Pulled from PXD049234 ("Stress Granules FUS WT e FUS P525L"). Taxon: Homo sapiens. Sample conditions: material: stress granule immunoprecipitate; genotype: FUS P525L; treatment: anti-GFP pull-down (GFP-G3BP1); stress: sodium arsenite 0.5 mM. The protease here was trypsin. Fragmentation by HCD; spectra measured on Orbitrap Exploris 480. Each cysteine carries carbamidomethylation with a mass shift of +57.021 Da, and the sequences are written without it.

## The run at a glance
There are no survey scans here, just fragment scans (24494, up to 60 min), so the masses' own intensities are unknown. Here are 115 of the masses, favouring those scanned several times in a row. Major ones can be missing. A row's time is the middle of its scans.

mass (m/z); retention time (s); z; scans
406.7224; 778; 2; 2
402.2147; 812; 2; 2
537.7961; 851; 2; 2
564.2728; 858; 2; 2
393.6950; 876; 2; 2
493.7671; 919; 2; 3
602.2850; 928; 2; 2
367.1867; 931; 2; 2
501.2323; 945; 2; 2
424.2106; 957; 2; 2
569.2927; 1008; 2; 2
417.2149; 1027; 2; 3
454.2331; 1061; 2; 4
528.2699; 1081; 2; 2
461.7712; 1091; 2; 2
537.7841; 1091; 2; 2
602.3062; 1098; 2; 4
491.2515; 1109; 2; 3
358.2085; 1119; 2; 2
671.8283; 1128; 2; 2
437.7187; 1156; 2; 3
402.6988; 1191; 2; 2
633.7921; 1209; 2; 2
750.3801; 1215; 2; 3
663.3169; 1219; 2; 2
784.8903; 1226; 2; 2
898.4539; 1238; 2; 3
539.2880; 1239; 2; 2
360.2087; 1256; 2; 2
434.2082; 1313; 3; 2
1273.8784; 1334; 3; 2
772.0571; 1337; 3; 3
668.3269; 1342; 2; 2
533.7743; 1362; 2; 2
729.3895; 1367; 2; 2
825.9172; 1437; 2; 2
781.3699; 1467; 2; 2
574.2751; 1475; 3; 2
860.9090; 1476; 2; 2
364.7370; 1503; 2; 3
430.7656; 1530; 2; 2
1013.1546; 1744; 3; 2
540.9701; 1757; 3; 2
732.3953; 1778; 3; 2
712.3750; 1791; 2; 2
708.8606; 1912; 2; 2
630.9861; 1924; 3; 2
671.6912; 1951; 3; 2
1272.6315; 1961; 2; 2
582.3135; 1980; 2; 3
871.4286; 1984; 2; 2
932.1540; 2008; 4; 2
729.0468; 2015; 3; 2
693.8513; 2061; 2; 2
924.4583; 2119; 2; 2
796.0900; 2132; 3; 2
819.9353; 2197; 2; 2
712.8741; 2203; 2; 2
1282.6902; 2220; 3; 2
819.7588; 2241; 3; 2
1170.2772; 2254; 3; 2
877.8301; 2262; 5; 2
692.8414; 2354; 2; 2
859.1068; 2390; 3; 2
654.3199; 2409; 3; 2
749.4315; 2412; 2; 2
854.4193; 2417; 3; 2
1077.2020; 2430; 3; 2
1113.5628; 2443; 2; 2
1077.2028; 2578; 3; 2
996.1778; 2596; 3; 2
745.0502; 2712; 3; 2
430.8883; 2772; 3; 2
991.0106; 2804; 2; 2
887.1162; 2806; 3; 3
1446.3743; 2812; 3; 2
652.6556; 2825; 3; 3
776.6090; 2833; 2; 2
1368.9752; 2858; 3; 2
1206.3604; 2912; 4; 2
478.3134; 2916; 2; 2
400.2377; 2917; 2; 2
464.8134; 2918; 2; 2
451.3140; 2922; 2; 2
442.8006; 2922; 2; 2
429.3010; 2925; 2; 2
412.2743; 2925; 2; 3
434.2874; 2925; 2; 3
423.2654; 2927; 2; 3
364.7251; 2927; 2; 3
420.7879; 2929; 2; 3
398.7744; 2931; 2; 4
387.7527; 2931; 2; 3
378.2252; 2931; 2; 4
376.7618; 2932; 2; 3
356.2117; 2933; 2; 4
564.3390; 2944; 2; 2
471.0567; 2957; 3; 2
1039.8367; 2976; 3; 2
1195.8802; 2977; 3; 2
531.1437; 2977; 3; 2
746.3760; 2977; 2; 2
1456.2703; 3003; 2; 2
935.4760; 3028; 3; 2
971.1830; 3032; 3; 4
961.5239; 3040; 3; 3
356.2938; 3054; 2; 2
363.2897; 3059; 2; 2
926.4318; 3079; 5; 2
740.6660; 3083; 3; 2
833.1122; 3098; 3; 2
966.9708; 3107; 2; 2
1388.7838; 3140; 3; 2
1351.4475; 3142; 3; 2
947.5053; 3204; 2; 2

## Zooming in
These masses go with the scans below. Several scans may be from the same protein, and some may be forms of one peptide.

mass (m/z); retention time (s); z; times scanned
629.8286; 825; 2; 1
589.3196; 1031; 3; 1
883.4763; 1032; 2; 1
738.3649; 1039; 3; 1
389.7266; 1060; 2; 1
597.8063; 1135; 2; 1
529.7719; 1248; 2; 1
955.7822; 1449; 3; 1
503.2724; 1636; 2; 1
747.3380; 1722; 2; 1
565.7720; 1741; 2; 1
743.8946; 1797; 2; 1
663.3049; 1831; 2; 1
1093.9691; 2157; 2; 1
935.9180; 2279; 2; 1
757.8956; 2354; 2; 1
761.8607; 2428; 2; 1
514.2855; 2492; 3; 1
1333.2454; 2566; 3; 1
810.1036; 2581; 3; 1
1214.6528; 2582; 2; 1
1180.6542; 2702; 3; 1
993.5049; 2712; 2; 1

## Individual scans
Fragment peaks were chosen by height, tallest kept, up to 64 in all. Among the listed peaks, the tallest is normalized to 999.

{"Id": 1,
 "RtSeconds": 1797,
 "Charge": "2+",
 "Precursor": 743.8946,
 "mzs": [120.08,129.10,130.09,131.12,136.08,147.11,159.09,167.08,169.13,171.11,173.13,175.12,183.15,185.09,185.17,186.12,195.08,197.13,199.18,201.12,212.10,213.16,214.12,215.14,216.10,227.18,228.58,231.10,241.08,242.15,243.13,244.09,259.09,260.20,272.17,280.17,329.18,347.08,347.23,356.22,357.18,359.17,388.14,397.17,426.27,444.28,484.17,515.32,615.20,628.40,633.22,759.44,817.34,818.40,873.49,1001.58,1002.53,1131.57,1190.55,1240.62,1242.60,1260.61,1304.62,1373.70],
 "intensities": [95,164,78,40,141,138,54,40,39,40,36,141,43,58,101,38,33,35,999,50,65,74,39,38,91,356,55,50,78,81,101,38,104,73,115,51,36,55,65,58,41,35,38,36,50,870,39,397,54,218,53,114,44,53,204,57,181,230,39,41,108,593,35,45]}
Ion assignments: y1 = 147.11, y2 = 260.20, y3 = 347.23, y4 = 444.28, y5 = 515.32, y6 = 628.40, y7 = 759.44, y8 = 873.49, y9 = 1002.53, y10 = 1131.57, y11 = 1260.61, y12 = 1373.70, b2 = 227.18, b3 = 356.22, y1-18 = 129.10, y1-17 = 130.09, y4-18 = 426.27, y11-18 = 1242.60, a2 = 199.18, PS-18 internal = 167.08, SL-28 internal = 173.13, PS internal = 185.09, SL internal = 201.12, IE-28 internal = 215.14, EN-28 internal = 216.10, EE-28 internal = 231.10, EE-18 internal = 241.08, IE internal = 243.13, EN internal = 244.09, EE internal = 259.09, NML internal = 359.17, EEE internal = 388.14
Best candidate: LIEEENMLAPSLK - 99%
From: Gamma-tubulin complex component 4 (TUBGCP4, Q9UGJ1)

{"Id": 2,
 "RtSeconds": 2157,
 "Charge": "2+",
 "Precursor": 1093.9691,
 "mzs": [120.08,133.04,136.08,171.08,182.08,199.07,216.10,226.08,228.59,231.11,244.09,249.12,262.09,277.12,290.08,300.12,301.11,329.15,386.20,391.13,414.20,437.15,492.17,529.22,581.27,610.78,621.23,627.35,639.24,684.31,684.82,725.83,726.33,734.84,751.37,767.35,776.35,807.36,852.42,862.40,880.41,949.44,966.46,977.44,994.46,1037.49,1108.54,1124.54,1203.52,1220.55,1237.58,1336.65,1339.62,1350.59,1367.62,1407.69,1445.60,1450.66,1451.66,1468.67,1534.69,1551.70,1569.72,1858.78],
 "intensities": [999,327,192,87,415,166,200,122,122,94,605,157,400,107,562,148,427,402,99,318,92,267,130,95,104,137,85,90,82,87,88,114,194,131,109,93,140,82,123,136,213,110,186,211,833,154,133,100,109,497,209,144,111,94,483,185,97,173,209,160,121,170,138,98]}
Ion assignments: y1 = 182.08, y2 = 329.15, b2 = 244.09, b3 = 301.11, b4 = 414.20, b5 = 529.22, b8 = 880.41, b9 = 994.46, b11 = 1220.55, b11^2 = 610.78, b12 = 1367.62, b12^2 = 684.31, b13 = 1468.67, b13^2 = 734.84, b14 = 1569.72, b16 = 1858.78, b2-18 = 226.08, b7-17 = 726.33, b8-18 = 862.40, b11-17 = 1203.52, b12-17 = 1350.59, b13-18 = 1450.66, b13-18^2 = 725.83, b14-18 = 1551.70, b14-18^2 = 776.35, a2 = 216.10, a4 = 386.20, a8 = 852.42, a9 = 966.46, a12 = 1339.62, FT-18 internal = 231.11, FT internal = 249.12, TC internal = 262.09, EF internal = 277.12, CE internal = 290.08, TCE internal = 391.13, CEF internal = 437.15, TTCE internal = 492.17, immonium F = 120.08, immonium C(cam) = 133.04, immonium Y = 136.08, b12^2 13C = 684.82, b13-18 13C = 1451.66
Best candidate: NEGIDLTHNPEFTTCEFY - 99%
From: Lysine--tRNA ligase (KARS1, Q15046)

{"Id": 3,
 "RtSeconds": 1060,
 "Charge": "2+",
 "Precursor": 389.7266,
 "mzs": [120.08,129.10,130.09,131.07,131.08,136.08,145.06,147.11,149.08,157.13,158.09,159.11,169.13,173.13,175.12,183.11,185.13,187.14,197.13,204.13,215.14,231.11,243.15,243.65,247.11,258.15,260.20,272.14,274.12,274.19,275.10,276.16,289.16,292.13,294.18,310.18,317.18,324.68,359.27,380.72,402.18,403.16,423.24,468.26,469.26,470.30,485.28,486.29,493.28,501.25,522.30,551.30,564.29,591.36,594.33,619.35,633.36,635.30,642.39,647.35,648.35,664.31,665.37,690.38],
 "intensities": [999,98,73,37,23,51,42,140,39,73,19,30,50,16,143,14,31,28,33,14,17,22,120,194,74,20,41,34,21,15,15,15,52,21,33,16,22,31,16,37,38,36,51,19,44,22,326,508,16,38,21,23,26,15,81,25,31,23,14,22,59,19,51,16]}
Ion assignments: y1 = 147.11, y2 = 294.18, y4 = 493.28, y5 = 594.33, y6 = 665.37, b2 = 185.13, y1-18 = 129.10, y1-17 = 130.09, y6-18 = 647.35, a2 = 157.13, precursor-18^2 = 380.72, immonium F = 120.08
Best candidate: LATAQFK - 98%
From: Kinetochore protein Nuf2 (NUF2, Q9BZD4)

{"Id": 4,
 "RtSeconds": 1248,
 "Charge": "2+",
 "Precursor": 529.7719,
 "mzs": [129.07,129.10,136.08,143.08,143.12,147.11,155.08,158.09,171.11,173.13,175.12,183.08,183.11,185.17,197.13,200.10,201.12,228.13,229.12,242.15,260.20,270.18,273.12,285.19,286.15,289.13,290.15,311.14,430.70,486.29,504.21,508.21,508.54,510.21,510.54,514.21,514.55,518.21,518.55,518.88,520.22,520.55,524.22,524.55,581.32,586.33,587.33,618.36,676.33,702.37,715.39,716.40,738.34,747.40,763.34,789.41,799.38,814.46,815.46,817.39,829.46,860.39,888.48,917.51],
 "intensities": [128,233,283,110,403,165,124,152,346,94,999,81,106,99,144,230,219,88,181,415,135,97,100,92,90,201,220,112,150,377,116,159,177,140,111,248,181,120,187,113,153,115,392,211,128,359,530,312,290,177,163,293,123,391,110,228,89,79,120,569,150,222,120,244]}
Ion assignments: y1 = 147.11, y2 = 260.20, y4 = 486.29, y6 = 702.37, y7 = 817.39, b2 = 129.07, b3 = 242.15, y1-18 = 129.10, y7-18 = 799.38
Best candidate: AGIDTDPELK - 99%
From: Cytoplasmic polyadenylation element-binding protein 4 (CPEB4, Q17RY0) (or a close relative)

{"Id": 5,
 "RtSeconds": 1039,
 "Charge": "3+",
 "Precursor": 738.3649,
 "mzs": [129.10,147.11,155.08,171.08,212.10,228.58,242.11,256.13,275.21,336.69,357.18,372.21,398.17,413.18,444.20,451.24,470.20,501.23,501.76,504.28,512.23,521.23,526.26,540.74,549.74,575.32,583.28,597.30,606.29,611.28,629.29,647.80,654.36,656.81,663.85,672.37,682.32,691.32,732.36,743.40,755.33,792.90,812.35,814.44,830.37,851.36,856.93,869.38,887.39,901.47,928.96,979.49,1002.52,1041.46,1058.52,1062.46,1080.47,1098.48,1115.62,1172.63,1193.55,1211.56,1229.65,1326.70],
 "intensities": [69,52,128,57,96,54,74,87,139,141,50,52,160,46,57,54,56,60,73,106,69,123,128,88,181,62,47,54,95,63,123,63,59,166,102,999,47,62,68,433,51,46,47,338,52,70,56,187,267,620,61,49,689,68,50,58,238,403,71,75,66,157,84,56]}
Ion assignments: no assignments
Best candidate: none found

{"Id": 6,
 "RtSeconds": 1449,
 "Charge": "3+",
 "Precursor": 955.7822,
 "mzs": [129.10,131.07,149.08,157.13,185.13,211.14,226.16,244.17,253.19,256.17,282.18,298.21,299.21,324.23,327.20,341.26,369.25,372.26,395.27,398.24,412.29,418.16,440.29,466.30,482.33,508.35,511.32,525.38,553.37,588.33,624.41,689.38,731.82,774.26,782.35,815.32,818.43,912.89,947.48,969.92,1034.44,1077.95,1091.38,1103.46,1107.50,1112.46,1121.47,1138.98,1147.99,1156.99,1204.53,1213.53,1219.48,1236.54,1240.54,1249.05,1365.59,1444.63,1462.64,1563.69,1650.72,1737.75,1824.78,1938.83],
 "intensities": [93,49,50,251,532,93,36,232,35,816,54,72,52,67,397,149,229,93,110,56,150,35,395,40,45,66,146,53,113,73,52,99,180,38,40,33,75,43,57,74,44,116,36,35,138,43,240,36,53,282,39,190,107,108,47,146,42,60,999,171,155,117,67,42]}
Ion assignments: no assignments
Best candidate: no confident match

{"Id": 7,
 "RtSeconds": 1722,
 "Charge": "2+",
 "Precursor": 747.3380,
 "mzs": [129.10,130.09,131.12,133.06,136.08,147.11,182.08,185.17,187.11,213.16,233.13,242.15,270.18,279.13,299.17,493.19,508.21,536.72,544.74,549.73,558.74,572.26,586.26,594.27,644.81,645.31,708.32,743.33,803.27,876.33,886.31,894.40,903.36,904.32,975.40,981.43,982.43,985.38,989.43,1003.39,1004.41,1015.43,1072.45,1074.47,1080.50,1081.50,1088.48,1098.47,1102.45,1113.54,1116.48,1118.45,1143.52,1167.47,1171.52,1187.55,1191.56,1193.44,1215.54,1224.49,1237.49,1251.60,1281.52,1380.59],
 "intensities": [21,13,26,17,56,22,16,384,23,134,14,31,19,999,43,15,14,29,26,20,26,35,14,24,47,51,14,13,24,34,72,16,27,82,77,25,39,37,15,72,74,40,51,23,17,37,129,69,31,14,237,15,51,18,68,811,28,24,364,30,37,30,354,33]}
Ion assignments: no assignments
Best candidate: no reliable match

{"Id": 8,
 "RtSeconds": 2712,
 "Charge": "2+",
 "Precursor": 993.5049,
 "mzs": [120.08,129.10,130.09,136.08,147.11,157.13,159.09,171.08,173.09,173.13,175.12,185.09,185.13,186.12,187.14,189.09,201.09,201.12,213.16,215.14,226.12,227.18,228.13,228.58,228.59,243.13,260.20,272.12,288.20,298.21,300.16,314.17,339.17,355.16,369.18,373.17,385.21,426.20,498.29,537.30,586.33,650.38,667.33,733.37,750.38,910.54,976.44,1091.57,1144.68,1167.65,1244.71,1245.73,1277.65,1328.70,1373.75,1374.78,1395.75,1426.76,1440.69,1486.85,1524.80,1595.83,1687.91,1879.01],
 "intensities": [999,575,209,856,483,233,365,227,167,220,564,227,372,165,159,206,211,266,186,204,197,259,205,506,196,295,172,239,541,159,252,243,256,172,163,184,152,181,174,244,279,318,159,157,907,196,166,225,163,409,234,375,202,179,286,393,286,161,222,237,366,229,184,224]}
Ion assignments: y1 = 147.11, y2 = 260.20, y4 = 537.30, y5 = 650.38, y7 = 910.54, y9 = 1167.65, y11 = 1395.75, y12 = 1524.80, y13 = 1595.83, b2 = 189.09, y1-18 = 129.10, y1-17 = 130.09, b2-18 = 171.08, b3-18 = 272.12, b4-18 = 373.17, immonium F = 120.08, immonium Y = 136.08
Best candidate: STTTAEDIEQFLLNYLK - 99%
From: TELO2-interacting protein 1 homolog (TTI1, O43156)

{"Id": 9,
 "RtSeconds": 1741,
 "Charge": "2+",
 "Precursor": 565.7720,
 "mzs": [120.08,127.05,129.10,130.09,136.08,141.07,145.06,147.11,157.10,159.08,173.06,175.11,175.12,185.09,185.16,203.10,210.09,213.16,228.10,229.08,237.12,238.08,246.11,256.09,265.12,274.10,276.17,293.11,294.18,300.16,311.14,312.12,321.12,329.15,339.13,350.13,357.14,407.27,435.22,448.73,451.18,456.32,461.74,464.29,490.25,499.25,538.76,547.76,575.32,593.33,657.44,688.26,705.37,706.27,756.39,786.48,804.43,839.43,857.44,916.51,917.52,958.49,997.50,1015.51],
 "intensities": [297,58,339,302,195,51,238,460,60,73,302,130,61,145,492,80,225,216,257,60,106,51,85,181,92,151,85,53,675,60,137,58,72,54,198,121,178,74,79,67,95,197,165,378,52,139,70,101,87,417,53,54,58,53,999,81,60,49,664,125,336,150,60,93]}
Ion assignments: y1 = 147.11, y2 = 294.18, y3 = 407.27, y4 = 464.29, y5 = 593.33, y6 = 756.39, y7 = 857.44, y8 = 958.49, y9 = 1015.51, b2 = 173.06, b3 = 274.10, y1-18 = 129.10, y1-17 = 130.09, y2-18 = 276.17, y5-18 = 575.32, y7-18 = 839.43, y9-18 = 997.50, y9-18^2 = 499.25, b3-18 = 256.09, b4-18 = 357.14, b7-18 = 706.27, a2 = 145.06, a3 = 246.11, GT-18 internal = 141.07, GT internal = 159.08, TT-28 internal = 175.11, TT-18 internal = 185.09, TT internal = 203.10, TY-28 internal = 237.12, TY internal = 265.12, EGI internal = 300.16, YEG internal = 350.13, TYEG internal = 451.18, immonium F = 120.08, immonium Y = 136.08
Best candidate: N[+0.9840]GTTYEGIFK - 99%
From: Ataxin-2-like protein (ATXN2L, Q8WWM7)

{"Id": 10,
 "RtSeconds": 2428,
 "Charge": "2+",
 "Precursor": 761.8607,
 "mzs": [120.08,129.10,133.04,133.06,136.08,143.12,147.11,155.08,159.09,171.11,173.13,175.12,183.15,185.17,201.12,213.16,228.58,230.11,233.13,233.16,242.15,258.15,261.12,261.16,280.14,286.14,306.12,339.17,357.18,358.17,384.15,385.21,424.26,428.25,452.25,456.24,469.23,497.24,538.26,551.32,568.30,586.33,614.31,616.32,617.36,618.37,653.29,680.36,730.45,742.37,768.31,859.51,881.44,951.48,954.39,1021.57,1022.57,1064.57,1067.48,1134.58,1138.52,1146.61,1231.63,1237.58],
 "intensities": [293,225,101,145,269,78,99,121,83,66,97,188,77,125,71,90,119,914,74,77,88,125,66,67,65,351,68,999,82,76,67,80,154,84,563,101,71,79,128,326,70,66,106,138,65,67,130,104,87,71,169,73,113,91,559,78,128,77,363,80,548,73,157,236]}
Ion assignments: y1 = 175.12, y4 = 538.26, y5 = 653.29, y6 = 768.31, y7 = 954.39, y8 = 1067.48, y9 = 1138.52, y10 = 1237.58, b3 = 286.14, b4 = 385.21, b5 = 456.24, b6-18 = 551.32, a3 = 258.15, a5 = 428.25, immonium F = 120.08, immonium W = 159.09
Best candidate: DGIVALWDDSFER - 99%
From: Echinoderm microtubule-associated protein-like 5 (EML5, Q05BV3)

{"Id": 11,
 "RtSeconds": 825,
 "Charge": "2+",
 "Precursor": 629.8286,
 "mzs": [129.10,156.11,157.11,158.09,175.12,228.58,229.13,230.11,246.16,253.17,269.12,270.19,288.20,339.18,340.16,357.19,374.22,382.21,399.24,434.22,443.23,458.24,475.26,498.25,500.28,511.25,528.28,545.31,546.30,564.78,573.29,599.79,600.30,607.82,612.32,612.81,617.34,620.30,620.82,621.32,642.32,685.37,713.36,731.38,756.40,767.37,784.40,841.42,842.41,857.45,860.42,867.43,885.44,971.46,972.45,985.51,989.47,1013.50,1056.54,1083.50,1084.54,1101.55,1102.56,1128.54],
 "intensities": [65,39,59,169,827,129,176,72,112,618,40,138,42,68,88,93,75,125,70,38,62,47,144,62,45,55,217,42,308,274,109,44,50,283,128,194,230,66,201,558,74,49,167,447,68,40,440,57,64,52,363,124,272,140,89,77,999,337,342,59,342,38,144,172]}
Ion assignments: y1 = 175.12, y2 = 246.16, y3 = 374.22, y4 = 475.26, y5 = 546.30, y6 = 617.34, y7 = 731.38, y8 = 860.42, y9 = 989.47, y10^2 = 573.29, b2 = 270.19, b3 = 399.24, b4 = 528.28, b5 = 642.32, b6 = 713.36, b6^2 = 357.19, b7 = 784.40, b8 = 885.44, b8^2 = 443.23, b9 = 1013.50, b10 = 1084.54, y1-18 = 157.11, y1-17 = 158.09, y2-17 = 229.13, y4-17 = 458.24, y8-18 = 842.41, y9-18 = 971.46, y10-17 = 1128.54, y10-17^2 = 564.78, b2-17 = 253.17, b3-17 = 382.21, b4-17 = 511.25, b7-17 = 767.37, b8-18 = 867.43, b8-18^2 = 434.22, b9-18^2 = 498.25, a4 = 500.28, a6 = 685.37, a7 = 756.40, a8 = 857.45, a9 = 985.51, a10 = 1056.54, precursor-18^2 = 620.82, precursor-17^2 = 621.32, TQ internal = 230.11
Best candidate: LREENAATQAR - 99%
From: Spindle and centriole-associated protein 1 (SPICE1, Q8N0Z3)

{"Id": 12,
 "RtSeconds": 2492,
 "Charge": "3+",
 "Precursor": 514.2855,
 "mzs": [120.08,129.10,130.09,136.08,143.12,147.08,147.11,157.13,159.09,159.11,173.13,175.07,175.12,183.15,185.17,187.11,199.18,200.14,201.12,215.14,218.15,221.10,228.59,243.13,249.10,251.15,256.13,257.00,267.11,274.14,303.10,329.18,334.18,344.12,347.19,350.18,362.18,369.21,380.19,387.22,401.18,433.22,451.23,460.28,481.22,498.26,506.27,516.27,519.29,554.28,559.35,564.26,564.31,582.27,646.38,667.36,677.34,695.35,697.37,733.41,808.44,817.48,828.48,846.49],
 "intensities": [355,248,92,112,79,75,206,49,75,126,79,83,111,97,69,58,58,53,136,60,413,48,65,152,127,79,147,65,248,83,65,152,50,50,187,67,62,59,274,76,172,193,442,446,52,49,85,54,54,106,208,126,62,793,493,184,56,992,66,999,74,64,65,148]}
Ion assignments: y1 = 147.11, y2 = 218.15, y3 = 347.19, y4 = 460.28, y5 = 559.35, y6 = 646.38, y7 = 733.41, y8 = 846.49, b2 = 267.11, b3 = 380.19, b4 = 451.23, b5 = 582.27, b6 = 695.35, b7 = 808.44, y1-18 = 129.10, y1-17 = 130.09, y2-18 = 200.14, y2-17 = 201.12, y3-18 = 329.18, y8-18 = 828.48, b2-18 = 249.10, b3-18 = 362.18, b4-18 = 433.22, b5-18 = 564.26, b6-18 = 677.34, a5 = 554.28, a6 = 667.36, SS-28 internal = 147.08, SV-28 internal = 159.11, SS internal = 175.07, SV internal = 187.11, LE-28 internal = 215.14, LE internal = 243.13, HL internal = 251.15, SSV-18 internal = 256.13, SSV internal = 274.14, LSSV internal = 387.22
Best candidate: EHLAMLLSSVLEAK - 99%
From: TNF receptor-associated factor 2 (TRAF2, Q12933)

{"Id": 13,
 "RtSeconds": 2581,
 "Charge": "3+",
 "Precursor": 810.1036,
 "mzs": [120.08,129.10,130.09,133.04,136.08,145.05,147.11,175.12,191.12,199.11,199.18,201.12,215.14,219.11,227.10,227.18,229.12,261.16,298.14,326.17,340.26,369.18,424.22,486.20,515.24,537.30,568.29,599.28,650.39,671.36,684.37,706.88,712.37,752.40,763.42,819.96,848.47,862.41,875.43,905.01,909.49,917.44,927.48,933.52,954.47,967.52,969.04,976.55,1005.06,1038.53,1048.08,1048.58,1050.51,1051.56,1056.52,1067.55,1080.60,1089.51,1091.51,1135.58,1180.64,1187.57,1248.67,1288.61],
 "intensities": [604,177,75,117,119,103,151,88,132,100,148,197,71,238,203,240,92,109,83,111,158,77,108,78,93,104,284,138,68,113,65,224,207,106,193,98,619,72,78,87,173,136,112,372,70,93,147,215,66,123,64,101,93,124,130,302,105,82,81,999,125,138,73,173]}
Ion assignments: y1 = 147.11, y2 = 261.16, y3 = 424.22, y4 = 537.30, y5 = 650.39, y7 = 909.49, y8 = 1038.53, y9 = 1135.58, y9^2 = 568.29, y10 = 1248.67, b2 = 227.18, b3 = 340.26, b9 = 1067.55, b10 = 1180.64, y1-18 = 129.10, y1-17 = 130.09, a2 = 199.18, PEV internal = 326.17, DPCL internal = 486.20, PEVCL internal = 599.28, PEVCLL internal = 712.37, immonium C(cam) = 133.04, immonium Y = 136.08
Best candidate: ILLLQNDPCLLPEVCLLYNK - 99%
From: Zinc finger CCCH-type antiviral protein 1-like (ZC3HAV1L, Q96H79)

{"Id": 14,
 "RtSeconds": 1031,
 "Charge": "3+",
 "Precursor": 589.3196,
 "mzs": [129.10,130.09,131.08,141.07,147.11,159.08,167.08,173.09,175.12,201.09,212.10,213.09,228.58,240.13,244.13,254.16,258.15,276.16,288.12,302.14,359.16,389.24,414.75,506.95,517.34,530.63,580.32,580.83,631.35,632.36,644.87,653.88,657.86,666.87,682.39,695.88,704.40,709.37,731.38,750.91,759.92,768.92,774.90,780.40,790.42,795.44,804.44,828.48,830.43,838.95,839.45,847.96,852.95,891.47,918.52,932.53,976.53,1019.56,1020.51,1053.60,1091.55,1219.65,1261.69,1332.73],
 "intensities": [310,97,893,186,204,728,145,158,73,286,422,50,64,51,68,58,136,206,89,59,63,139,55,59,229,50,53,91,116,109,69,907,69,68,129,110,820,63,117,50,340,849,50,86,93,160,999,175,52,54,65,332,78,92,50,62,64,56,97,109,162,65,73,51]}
Ion assignments: y1 = 147.11, y2 = 276.16, y3 = 389.24, y4 = 517.34, y5 = 632.36, y7 = 828.48, y7^2 = 414.75, y9 = 1053.60, y11^2 = 653.88, y12^2 = 704.40, y13^2 = 768.92, y14^2 = 804.44, y15^2 = 847.96, b2 = 159.08, b4 = 359.16, y1-18 = 129.10, y1-17 = 130.09, y2-18 = 258.15, y11-18^2 = 644.87, y13-18^2 = 759.92, y14-18^2 = 795.44, y15-18^2 = 838.95, y15-17^2 = 839.45, b2-18 = 141.07, b3-18 = 212.10, a2 = 131.08, AE-28 internal = 173.09, AE internal = 201.09, DK internal = 244.13, PR internal = 254.16, SAE internal = 288.12, AET internal = 302.14
Best candidate: ASAETPRPQPVDKLEK - 99%
From: RING finger protein 214 (RNF214, Q8ND24)

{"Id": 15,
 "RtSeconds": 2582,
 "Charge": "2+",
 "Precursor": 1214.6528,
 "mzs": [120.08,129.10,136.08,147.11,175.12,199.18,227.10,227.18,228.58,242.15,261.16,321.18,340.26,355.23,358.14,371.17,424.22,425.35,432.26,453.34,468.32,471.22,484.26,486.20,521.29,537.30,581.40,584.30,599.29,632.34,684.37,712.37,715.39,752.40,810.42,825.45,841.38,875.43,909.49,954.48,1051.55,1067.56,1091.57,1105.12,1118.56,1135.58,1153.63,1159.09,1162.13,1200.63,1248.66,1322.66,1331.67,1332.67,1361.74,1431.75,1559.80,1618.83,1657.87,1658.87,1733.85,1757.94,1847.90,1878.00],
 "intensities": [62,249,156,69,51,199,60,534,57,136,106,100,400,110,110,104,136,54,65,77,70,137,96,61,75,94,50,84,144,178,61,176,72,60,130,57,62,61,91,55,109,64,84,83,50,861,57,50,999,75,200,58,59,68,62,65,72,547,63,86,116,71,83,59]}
Same neutral mass as scan 13, at another charge and at about the same time. The peaks in common include that scan's b9, y1, y2, y3, y4, y7, y9 and y10.
Ion assignments: y1 = 147.11, y2 = 261.16, y3 = 424.22, y4 = 537.30, y6 = 810.42, y7 = 909.49, y9 = 1135.58, y10 = 1248.66, y11 = 1361.74, y13 = 1618.83, y14 = 1733.85, y15 = 1847.90, b2 = 227.18, b3 = 340.26, b4 = 453.34, b5 = 581.40, b9 = 1067.56, y1-18 = 129.10, y9-17 = 1118.56, a2 = 199.18, a4 = 425.35, PE internal = 227.10, LQ internal = 242.15, LLQ internal = 355.23, QND internal = 358.14, PCL internal = 371.17, LLLQ internal = 468.32, LQND internal = 471.22, PCLL internal = 484.26, DPCL internal = 486.20, PEVCL internal = 599.29, PEVCLL internal = 712.37, immonium Y = 136.08
Best candidate: ILLLQNDPCLLPEVCLLYNK - 99%
From: Zinc finger CCCH-type antiviral protein 1-like (ZC3HAV1L, Q96H79)

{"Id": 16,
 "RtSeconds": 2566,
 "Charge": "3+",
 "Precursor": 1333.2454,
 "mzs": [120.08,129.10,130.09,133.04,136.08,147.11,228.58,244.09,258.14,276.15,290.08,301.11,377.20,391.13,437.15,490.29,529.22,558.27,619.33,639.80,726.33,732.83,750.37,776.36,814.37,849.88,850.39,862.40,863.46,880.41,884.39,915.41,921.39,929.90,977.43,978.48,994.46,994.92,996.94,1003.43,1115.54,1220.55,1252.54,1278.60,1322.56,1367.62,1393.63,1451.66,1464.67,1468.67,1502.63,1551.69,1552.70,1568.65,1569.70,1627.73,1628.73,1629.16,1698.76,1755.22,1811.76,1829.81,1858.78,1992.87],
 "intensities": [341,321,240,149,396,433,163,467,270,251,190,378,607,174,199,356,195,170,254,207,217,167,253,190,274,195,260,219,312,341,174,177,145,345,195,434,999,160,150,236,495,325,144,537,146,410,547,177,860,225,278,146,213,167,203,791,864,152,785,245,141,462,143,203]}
Compared with scan 2, this peptide measures about 1810.79 Da heavier. Shared peaks include that scan's b5, b8, b9, b11, b12, b13, b14 and b16. Moved by the same mass: scan 2's y1 to 1992.87 (y16 here).
Ion assignments: y1 = 147.11, y2 = 276.15, y3 = 377.20, y4 = 490.29, y5 = 619.33, y6 = 750.37, y7 = 863.46, y8 = 978.48, y9 = 1115.54, y9^2 = 558.27, y10 = 1278.60, y10^2 = 639.80, y11 = 1393.63, y12 = 1464.67, y12^2 = 732.83, y13 = 1627.73, y13^2 = 814.37, y14 = 1698.76, y14^2 = 849.88, y15 = 1829.81, y15^2 = 915.41, y16 = 1992.87, y16^2 = 996.94, y24^2 = 1502.63, b2 = 244.09, b3 = 301.11, b5 = 529.22, b8 = 880.41, b9 = 994.46, b11 = 1220.55, b12 = 1367.62, b13 = 1468.67, b14 = 1569.70, b16 = 1858.78, b16^2 = 929.90, b17^2 = 1003.43, y1-18 = 129.10, y1-17 = 130.09, y2-18 = 258.14, b7-17 = 726.33, b8-18 = 862.40, b9-17 = 977.43, b14-17 = 1552.70, b14-18^2 = 776.36, b16-17^2 = 921.39, b17-17^2 = 994.92, CE internal = 290.08, TCE internal = 391.13, CEF internal = 437.15, immonium F = 120.08, immonium C(cam) = 133.04, immonium Y = 136.08, y14^2 13C = 850.39, y13 13C = 1628.73
Best candidate: NEGIDLTHNPEFTTCEFYMAYADYHDLMEITEK - 99%
From: Lysine--tRNA ligase (KARS1, Q15046)

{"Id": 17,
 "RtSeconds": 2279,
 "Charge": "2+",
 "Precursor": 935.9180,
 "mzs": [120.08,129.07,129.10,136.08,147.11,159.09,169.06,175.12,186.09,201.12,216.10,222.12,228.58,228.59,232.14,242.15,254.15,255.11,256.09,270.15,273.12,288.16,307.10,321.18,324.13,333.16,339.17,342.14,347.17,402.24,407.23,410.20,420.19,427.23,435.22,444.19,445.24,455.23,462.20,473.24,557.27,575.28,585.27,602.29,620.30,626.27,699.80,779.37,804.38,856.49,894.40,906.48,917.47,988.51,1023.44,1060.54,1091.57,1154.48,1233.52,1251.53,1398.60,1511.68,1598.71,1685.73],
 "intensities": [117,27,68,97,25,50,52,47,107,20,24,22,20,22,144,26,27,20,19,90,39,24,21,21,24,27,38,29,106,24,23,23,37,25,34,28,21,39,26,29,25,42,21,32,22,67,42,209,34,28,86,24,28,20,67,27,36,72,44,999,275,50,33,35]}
Ion assignments: y1 = 175.12, y2 = 232.14, y3 = 347.17, y4 = 462.20, y5 = 575.28, y7 = 779.37, y8 = 894.40, y9 = 1023.44, y10 = 1154.48, y11 = 1251.53, y11^2 = 626.27, y12 = 1398.60, y12^2 = 699.80, y13 = 1511.68, y14 = 1598.71, b2 = 186.09, b3 = 273.12, b5 = 473.24, b6 = 620.30, y4-18 = 444.19, y5-18 = 557.27, y11-18 = 1233.52, b2-17 = 169.06, b3-18 = 255.11, b3-17 = 256.09, b4-18 = 342.14, b5-18 = 455.23, b6-18 = 602.29, a5 = 445.24, SL internal = 201.12, QS internal = 216.10, SSL-18 internal = 270.15, SSL internal = 288.16, SSLF internal = 435.22, immonium F = 120.08
Best candidate: GQSSLFPMEDGFLDDGR - 99%
From: Cytoplasmic polyadenylation element-binding protein 4 (CPEB4, Q17RY0)

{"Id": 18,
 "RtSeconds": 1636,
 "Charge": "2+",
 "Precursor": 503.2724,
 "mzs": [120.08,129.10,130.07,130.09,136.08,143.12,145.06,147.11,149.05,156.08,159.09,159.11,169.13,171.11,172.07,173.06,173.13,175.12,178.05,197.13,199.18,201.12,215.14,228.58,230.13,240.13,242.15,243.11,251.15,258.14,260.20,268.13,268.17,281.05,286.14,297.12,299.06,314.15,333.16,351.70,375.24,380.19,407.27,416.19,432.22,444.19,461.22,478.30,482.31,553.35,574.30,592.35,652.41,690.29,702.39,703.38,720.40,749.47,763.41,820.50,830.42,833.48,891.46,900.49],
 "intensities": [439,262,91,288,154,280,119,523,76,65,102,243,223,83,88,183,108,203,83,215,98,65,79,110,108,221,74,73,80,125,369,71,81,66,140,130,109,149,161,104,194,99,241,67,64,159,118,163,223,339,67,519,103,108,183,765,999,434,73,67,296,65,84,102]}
Ion assignments: y1 = 147.11, y2 = 260.20, y3 = 407.27, y4 = 478.30, y5 = 592.35, y6 = 720.40, y7 = 833.48, b2 = 173.06, b3 = 286.14, y1-18 = 129.10, y1-17 = 130.09, y6-17 = 703.38, b3-18 = 268.13, a2 = 145.06, a3 = 258.14, GI-28 internal = 143.12, GI internal = 171.11, IQ internal = 242.15, QN internal = 243.11, QNA internal = 314.15, NAF internal = 333.16, QNAF internal = 461.22, immonium F = 120.08
Best candidate: DGIQNAFLK - 99%
From: Centrosomal protein 20 (CEP20, Q96NB1)

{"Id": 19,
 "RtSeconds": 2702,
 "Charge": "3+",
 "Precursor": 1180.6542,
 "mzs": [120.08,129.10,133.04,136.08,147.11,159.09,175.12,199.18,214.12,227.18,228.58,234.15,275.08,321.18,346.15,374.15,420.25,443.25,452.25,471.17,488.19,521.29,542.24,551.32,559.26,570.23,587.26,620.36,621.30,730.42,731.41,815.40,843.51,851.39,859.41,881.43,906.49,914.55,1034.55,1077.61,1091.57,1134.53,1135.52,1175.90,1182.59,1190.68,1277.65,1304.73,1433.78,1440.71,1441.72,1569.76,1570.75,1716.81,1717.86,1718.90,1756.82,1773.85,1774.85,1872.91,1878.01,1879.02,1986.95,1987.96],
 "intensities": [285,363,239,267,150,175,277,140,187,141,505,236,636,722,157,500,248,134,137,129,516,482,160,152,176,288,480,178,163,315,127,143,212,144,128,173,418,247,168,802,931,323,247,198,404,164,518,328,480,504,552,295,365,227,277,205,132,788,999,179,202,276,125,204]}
Ion assignments: y1 = 175.12, y6 = 730.42, y7 = 843.51, y8 = 914.55, y9 = 1077.61, y10 = 1190.68, y11 = 1304.73, y12 = 1433.78, b2 = 227.18, b4 = 443.25, a2 = 199.18, immonium F = 120.08, immonium Y = 136.08
Best candidate: IIDTPGLLKPEQVSALFGNIENIYALNSQLLR - 90%
From: Pleckstrin homology domain-containing family G member 3 (PLEKHG3, A1L390)

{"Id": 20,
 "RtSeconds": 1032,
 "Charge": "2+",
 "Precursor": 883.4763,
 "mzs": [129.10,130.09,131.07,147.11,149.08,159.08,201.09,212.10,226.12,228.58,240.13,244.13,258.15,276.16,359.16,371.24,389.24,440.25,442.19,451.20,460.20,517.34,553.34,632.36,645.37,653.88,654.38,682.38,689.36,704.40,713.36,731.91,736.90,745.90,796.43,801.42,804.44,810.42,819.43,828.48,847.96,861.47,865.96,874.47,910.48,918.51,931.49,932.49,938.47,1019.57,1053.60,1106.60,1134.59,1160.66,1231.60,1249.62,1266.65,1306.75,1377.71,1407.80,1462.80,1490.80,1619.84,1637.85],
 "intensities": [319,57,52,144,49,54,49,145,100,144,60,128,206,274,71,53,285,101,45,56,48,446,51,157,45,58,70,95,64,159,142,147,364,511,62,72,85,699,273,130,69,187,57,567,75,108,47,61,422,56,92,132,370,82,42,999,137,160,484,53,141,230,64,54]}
The same neutral mass as scan 14, at another charge and at about the same time. Recurring here: scan 14's y4, y5, y7, y9, y11^2, y12^2, y14^2 and y15^2.
Ion assignments: y1 = 147.11, y2 = 276.16, y3 = 389.24, y4 = 517.34, y5 = 632.36, y7 = 828.48, y9 = 1053.60, y11 = 1306.75, y11^2 = 653.88, y12 = 1407.80, y12^2 = 704.40, y14^2 = 804.44, y15^2 = 847.96, b2 = 159.08, b4 = 359.16, b5 = 460.20, b7 = 713.36, b9 = 938.47, b11 = 1134.59, b12 = 1249.62, b13 = 1377.71, b13^2 = 689.36, b14 = 1490.80, b14^2 = 745.90, b15 = 1619.84, y1-18 = 129.10, y1-17 = 130.09, y2-18 = 258.15, y11-17^2 = 645.37, b3-18 = 212.10, b5-18 = 442.19, b12-18 = 1231.60, b14-18^2 = 736.90, b15-18^2 = 801.42, a9 = 910.48, a11 = 1106.60, a14 = 1462.80, precursor-18^2 = 874.47, AE internal = 201.09, PQ internal = 226.12, DK internal = 244.13, PVDK internal = 440.25, PVDKL internal = 553.34, PVDKLE internal = 682.38, y11^2 13C = 654.38
Best candidate: ASAETPRPQPVDKLEK - 99%
From: RING finger protein 214 (RNF214, Q8ND24)

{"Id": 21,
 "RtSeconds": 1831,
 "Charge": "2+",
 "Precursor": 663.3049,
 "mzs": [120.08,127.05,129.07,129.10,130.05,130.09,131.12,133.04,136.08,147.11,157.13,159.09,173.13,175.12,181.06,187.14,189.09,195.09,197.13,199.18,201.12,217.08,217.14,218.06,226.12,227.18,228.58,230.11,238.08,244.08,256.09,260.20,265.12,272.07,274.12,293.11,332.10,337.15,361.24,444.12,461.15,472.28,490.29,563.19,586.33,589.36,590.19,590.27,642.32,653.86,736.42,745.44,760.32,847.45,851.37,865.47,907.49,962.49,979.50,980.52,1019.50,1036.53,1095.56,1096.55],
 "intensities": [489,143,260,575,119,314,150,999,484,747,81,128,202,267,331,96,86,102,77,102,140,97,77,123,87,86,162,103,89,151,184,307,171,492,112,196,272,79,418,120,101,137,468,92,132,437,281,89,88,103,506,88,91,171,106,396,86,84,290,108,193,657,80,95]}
Ion assignments: y1 = 147.11, y2 = 260.20, y3 = 361.24, y4 = 490.29, y5 = 589.36, y6 = 736.42, y7 = 865.47, y8 = 979.50, y9 = 1036.53, b1 = 130.05, b4 = 461.15, b5 = 590.19, y1-18 = 129.10, y1-17 = 130.09, y4-18 = 472.28, y7-18 = 847.45, y8-17 = 962.49, y9-17 = 1019.50, y10-17^2 = 590.27, b2-18 = 272.07, b4-17 = 444.12, CG internal = 218.06, CGN internal = 332.10, immonium F = 120.08, immonium C(cam) = 133.04
Best candidate: [+42.0106]-SCGNEFVETLK - 99%
From: HAUS augmin-like complex subunit 3 (HAUS3, Q68CZ6)

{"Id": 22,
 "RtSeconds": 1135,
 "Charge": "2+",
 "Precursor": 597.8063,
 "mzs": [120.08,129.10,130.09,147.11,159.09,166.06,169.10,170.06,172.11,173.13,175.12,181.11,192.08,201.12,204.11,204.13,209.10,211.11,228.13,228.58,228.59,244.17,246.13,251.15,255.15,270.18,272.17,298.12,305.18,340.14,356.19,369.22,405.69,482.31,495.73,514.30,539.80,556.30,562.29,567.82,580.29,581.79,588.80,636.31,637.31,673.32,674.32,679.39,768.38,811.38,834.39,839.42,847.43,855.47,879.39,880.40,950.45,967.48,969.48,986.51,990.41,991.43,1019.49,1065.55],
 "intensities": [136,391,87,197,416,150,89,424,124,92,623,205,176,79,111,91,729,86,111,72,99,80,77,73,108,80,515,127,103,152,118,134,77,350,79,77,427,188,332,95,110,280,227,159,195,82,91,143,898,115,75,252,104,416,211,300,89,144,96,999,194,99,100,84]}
Ion assignments: y1 = 175.12, y2 = 272.17, y4 = 514.30, y7 = 855.47, y8 = 986.51, y9^2 = 562.29, b2 = 209.10, b3 = 340.14, y2-17 = 255.15, y8-17 = 969.48, a2 = 181.11, precursor-18^2 = 588.80
Best candidate: AHMNNIIEPR - 99%
From: Spindle and centriole-associated protein 1 (SPICE1, Q8N0Z3)

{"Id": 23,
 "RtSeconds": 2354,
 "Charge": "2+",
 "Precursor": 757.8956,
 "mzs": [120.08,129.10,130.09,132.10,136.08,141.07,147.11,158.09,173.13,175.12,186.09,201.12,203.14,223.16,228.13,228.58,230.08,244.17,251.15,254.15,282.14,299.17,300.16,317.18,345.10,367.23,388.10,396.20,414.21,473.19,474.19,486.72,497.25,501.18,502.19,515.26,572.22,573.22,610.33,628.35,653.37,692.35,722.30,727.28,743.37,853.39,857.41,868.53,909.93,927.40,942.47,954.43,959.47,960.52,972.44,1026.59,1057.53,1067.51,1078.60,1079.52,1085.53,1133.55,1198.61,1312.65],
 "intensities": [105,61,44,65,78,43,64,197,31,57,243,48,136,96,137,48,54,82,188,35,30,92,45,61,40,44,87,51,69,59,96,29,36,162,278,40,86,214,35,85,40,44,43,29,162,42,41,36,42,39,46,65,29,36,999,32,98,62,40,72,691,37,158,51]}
Ion assignments: no assignments
Best candidate: no reliable match

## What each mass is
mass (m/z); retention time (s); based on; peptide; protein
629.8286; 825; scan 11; LREENAATQAR; SPICE1
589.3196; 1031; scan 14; ASAETPRPQPVDKLEK; RNF214
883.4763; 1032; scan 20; ASAETPRPQPVDKLEK; RNF214
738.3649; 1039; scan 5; no label; -
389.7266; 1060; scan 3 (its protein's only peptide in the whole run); LATAQFK; NUF2 (rests on one peptide)
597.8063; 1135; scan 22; AHMNNIIEPR; SPICE1
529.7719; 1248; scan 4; AGIDTDPELK; CPEB4 (or a close relative)
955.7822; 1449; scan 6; no label; -
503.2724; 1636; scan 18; DGIQNAFLK; CEP20
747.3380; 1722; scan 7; no label; -
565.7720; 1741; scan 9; N[+0.9840]GTTYEGIFK; ATXN2L
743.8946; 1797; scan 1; LIEEENMLAPSLK; TUBGCP4
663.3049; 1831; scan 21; [+42.0106]-SCGNEFVETLK; HAUS3
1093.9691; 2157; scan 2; NEGIDLTHNPEFTTCEFY; KARS1
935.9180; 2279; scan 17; GQSSLFPMEDGFLDDGR; CPEB4
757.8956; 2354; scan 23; no label; -
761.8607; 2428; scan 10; DGIVALWDDSFER; EML5
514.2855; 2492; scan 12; EHLAMLLSSVLEAK; TRAF2
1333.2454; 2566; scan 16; NEGIDLTHNPEFTTCEFYMAYADYHDLMEITEK; KARS1
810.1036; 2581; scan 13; ILLLQNDPCLLPEVCLLYNK; ZC3HAV1L
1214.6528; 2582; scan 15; ILLLQNDPCLLPEVCLLYNK; ZC3HAV1L
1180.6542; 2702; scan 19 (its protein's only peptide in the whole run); IIDTPGLLKPEQVSALFGNIENIYALNSQLLR; PLEKHG3 (rests on one peptide)
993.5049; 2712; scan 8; STTTAEDIEQFLLNYLK; TTI1

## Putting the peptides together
- Scans 2 and 16: 2 peptides of Lysine--tRNA ligase (KARS1, Q15046). These scans cover residues 324-356 of its 597 residues.
- Scans 4 and 17: 2 peptides of Cytoplasmic polyadenylation element-binding protein 4 (CPEB4, Q17RY0). These scans cover residues 428-444 and 610-619 of its 729 residues. 1 of the peptides could also come from a close relative.
- Scans 11 and 22: 2 peptides of Spindle and centriole-associated protein 1 (SPICE1, Q8N0Z3). These scans cover residues 421-431 and 684-693 of its 855 residues.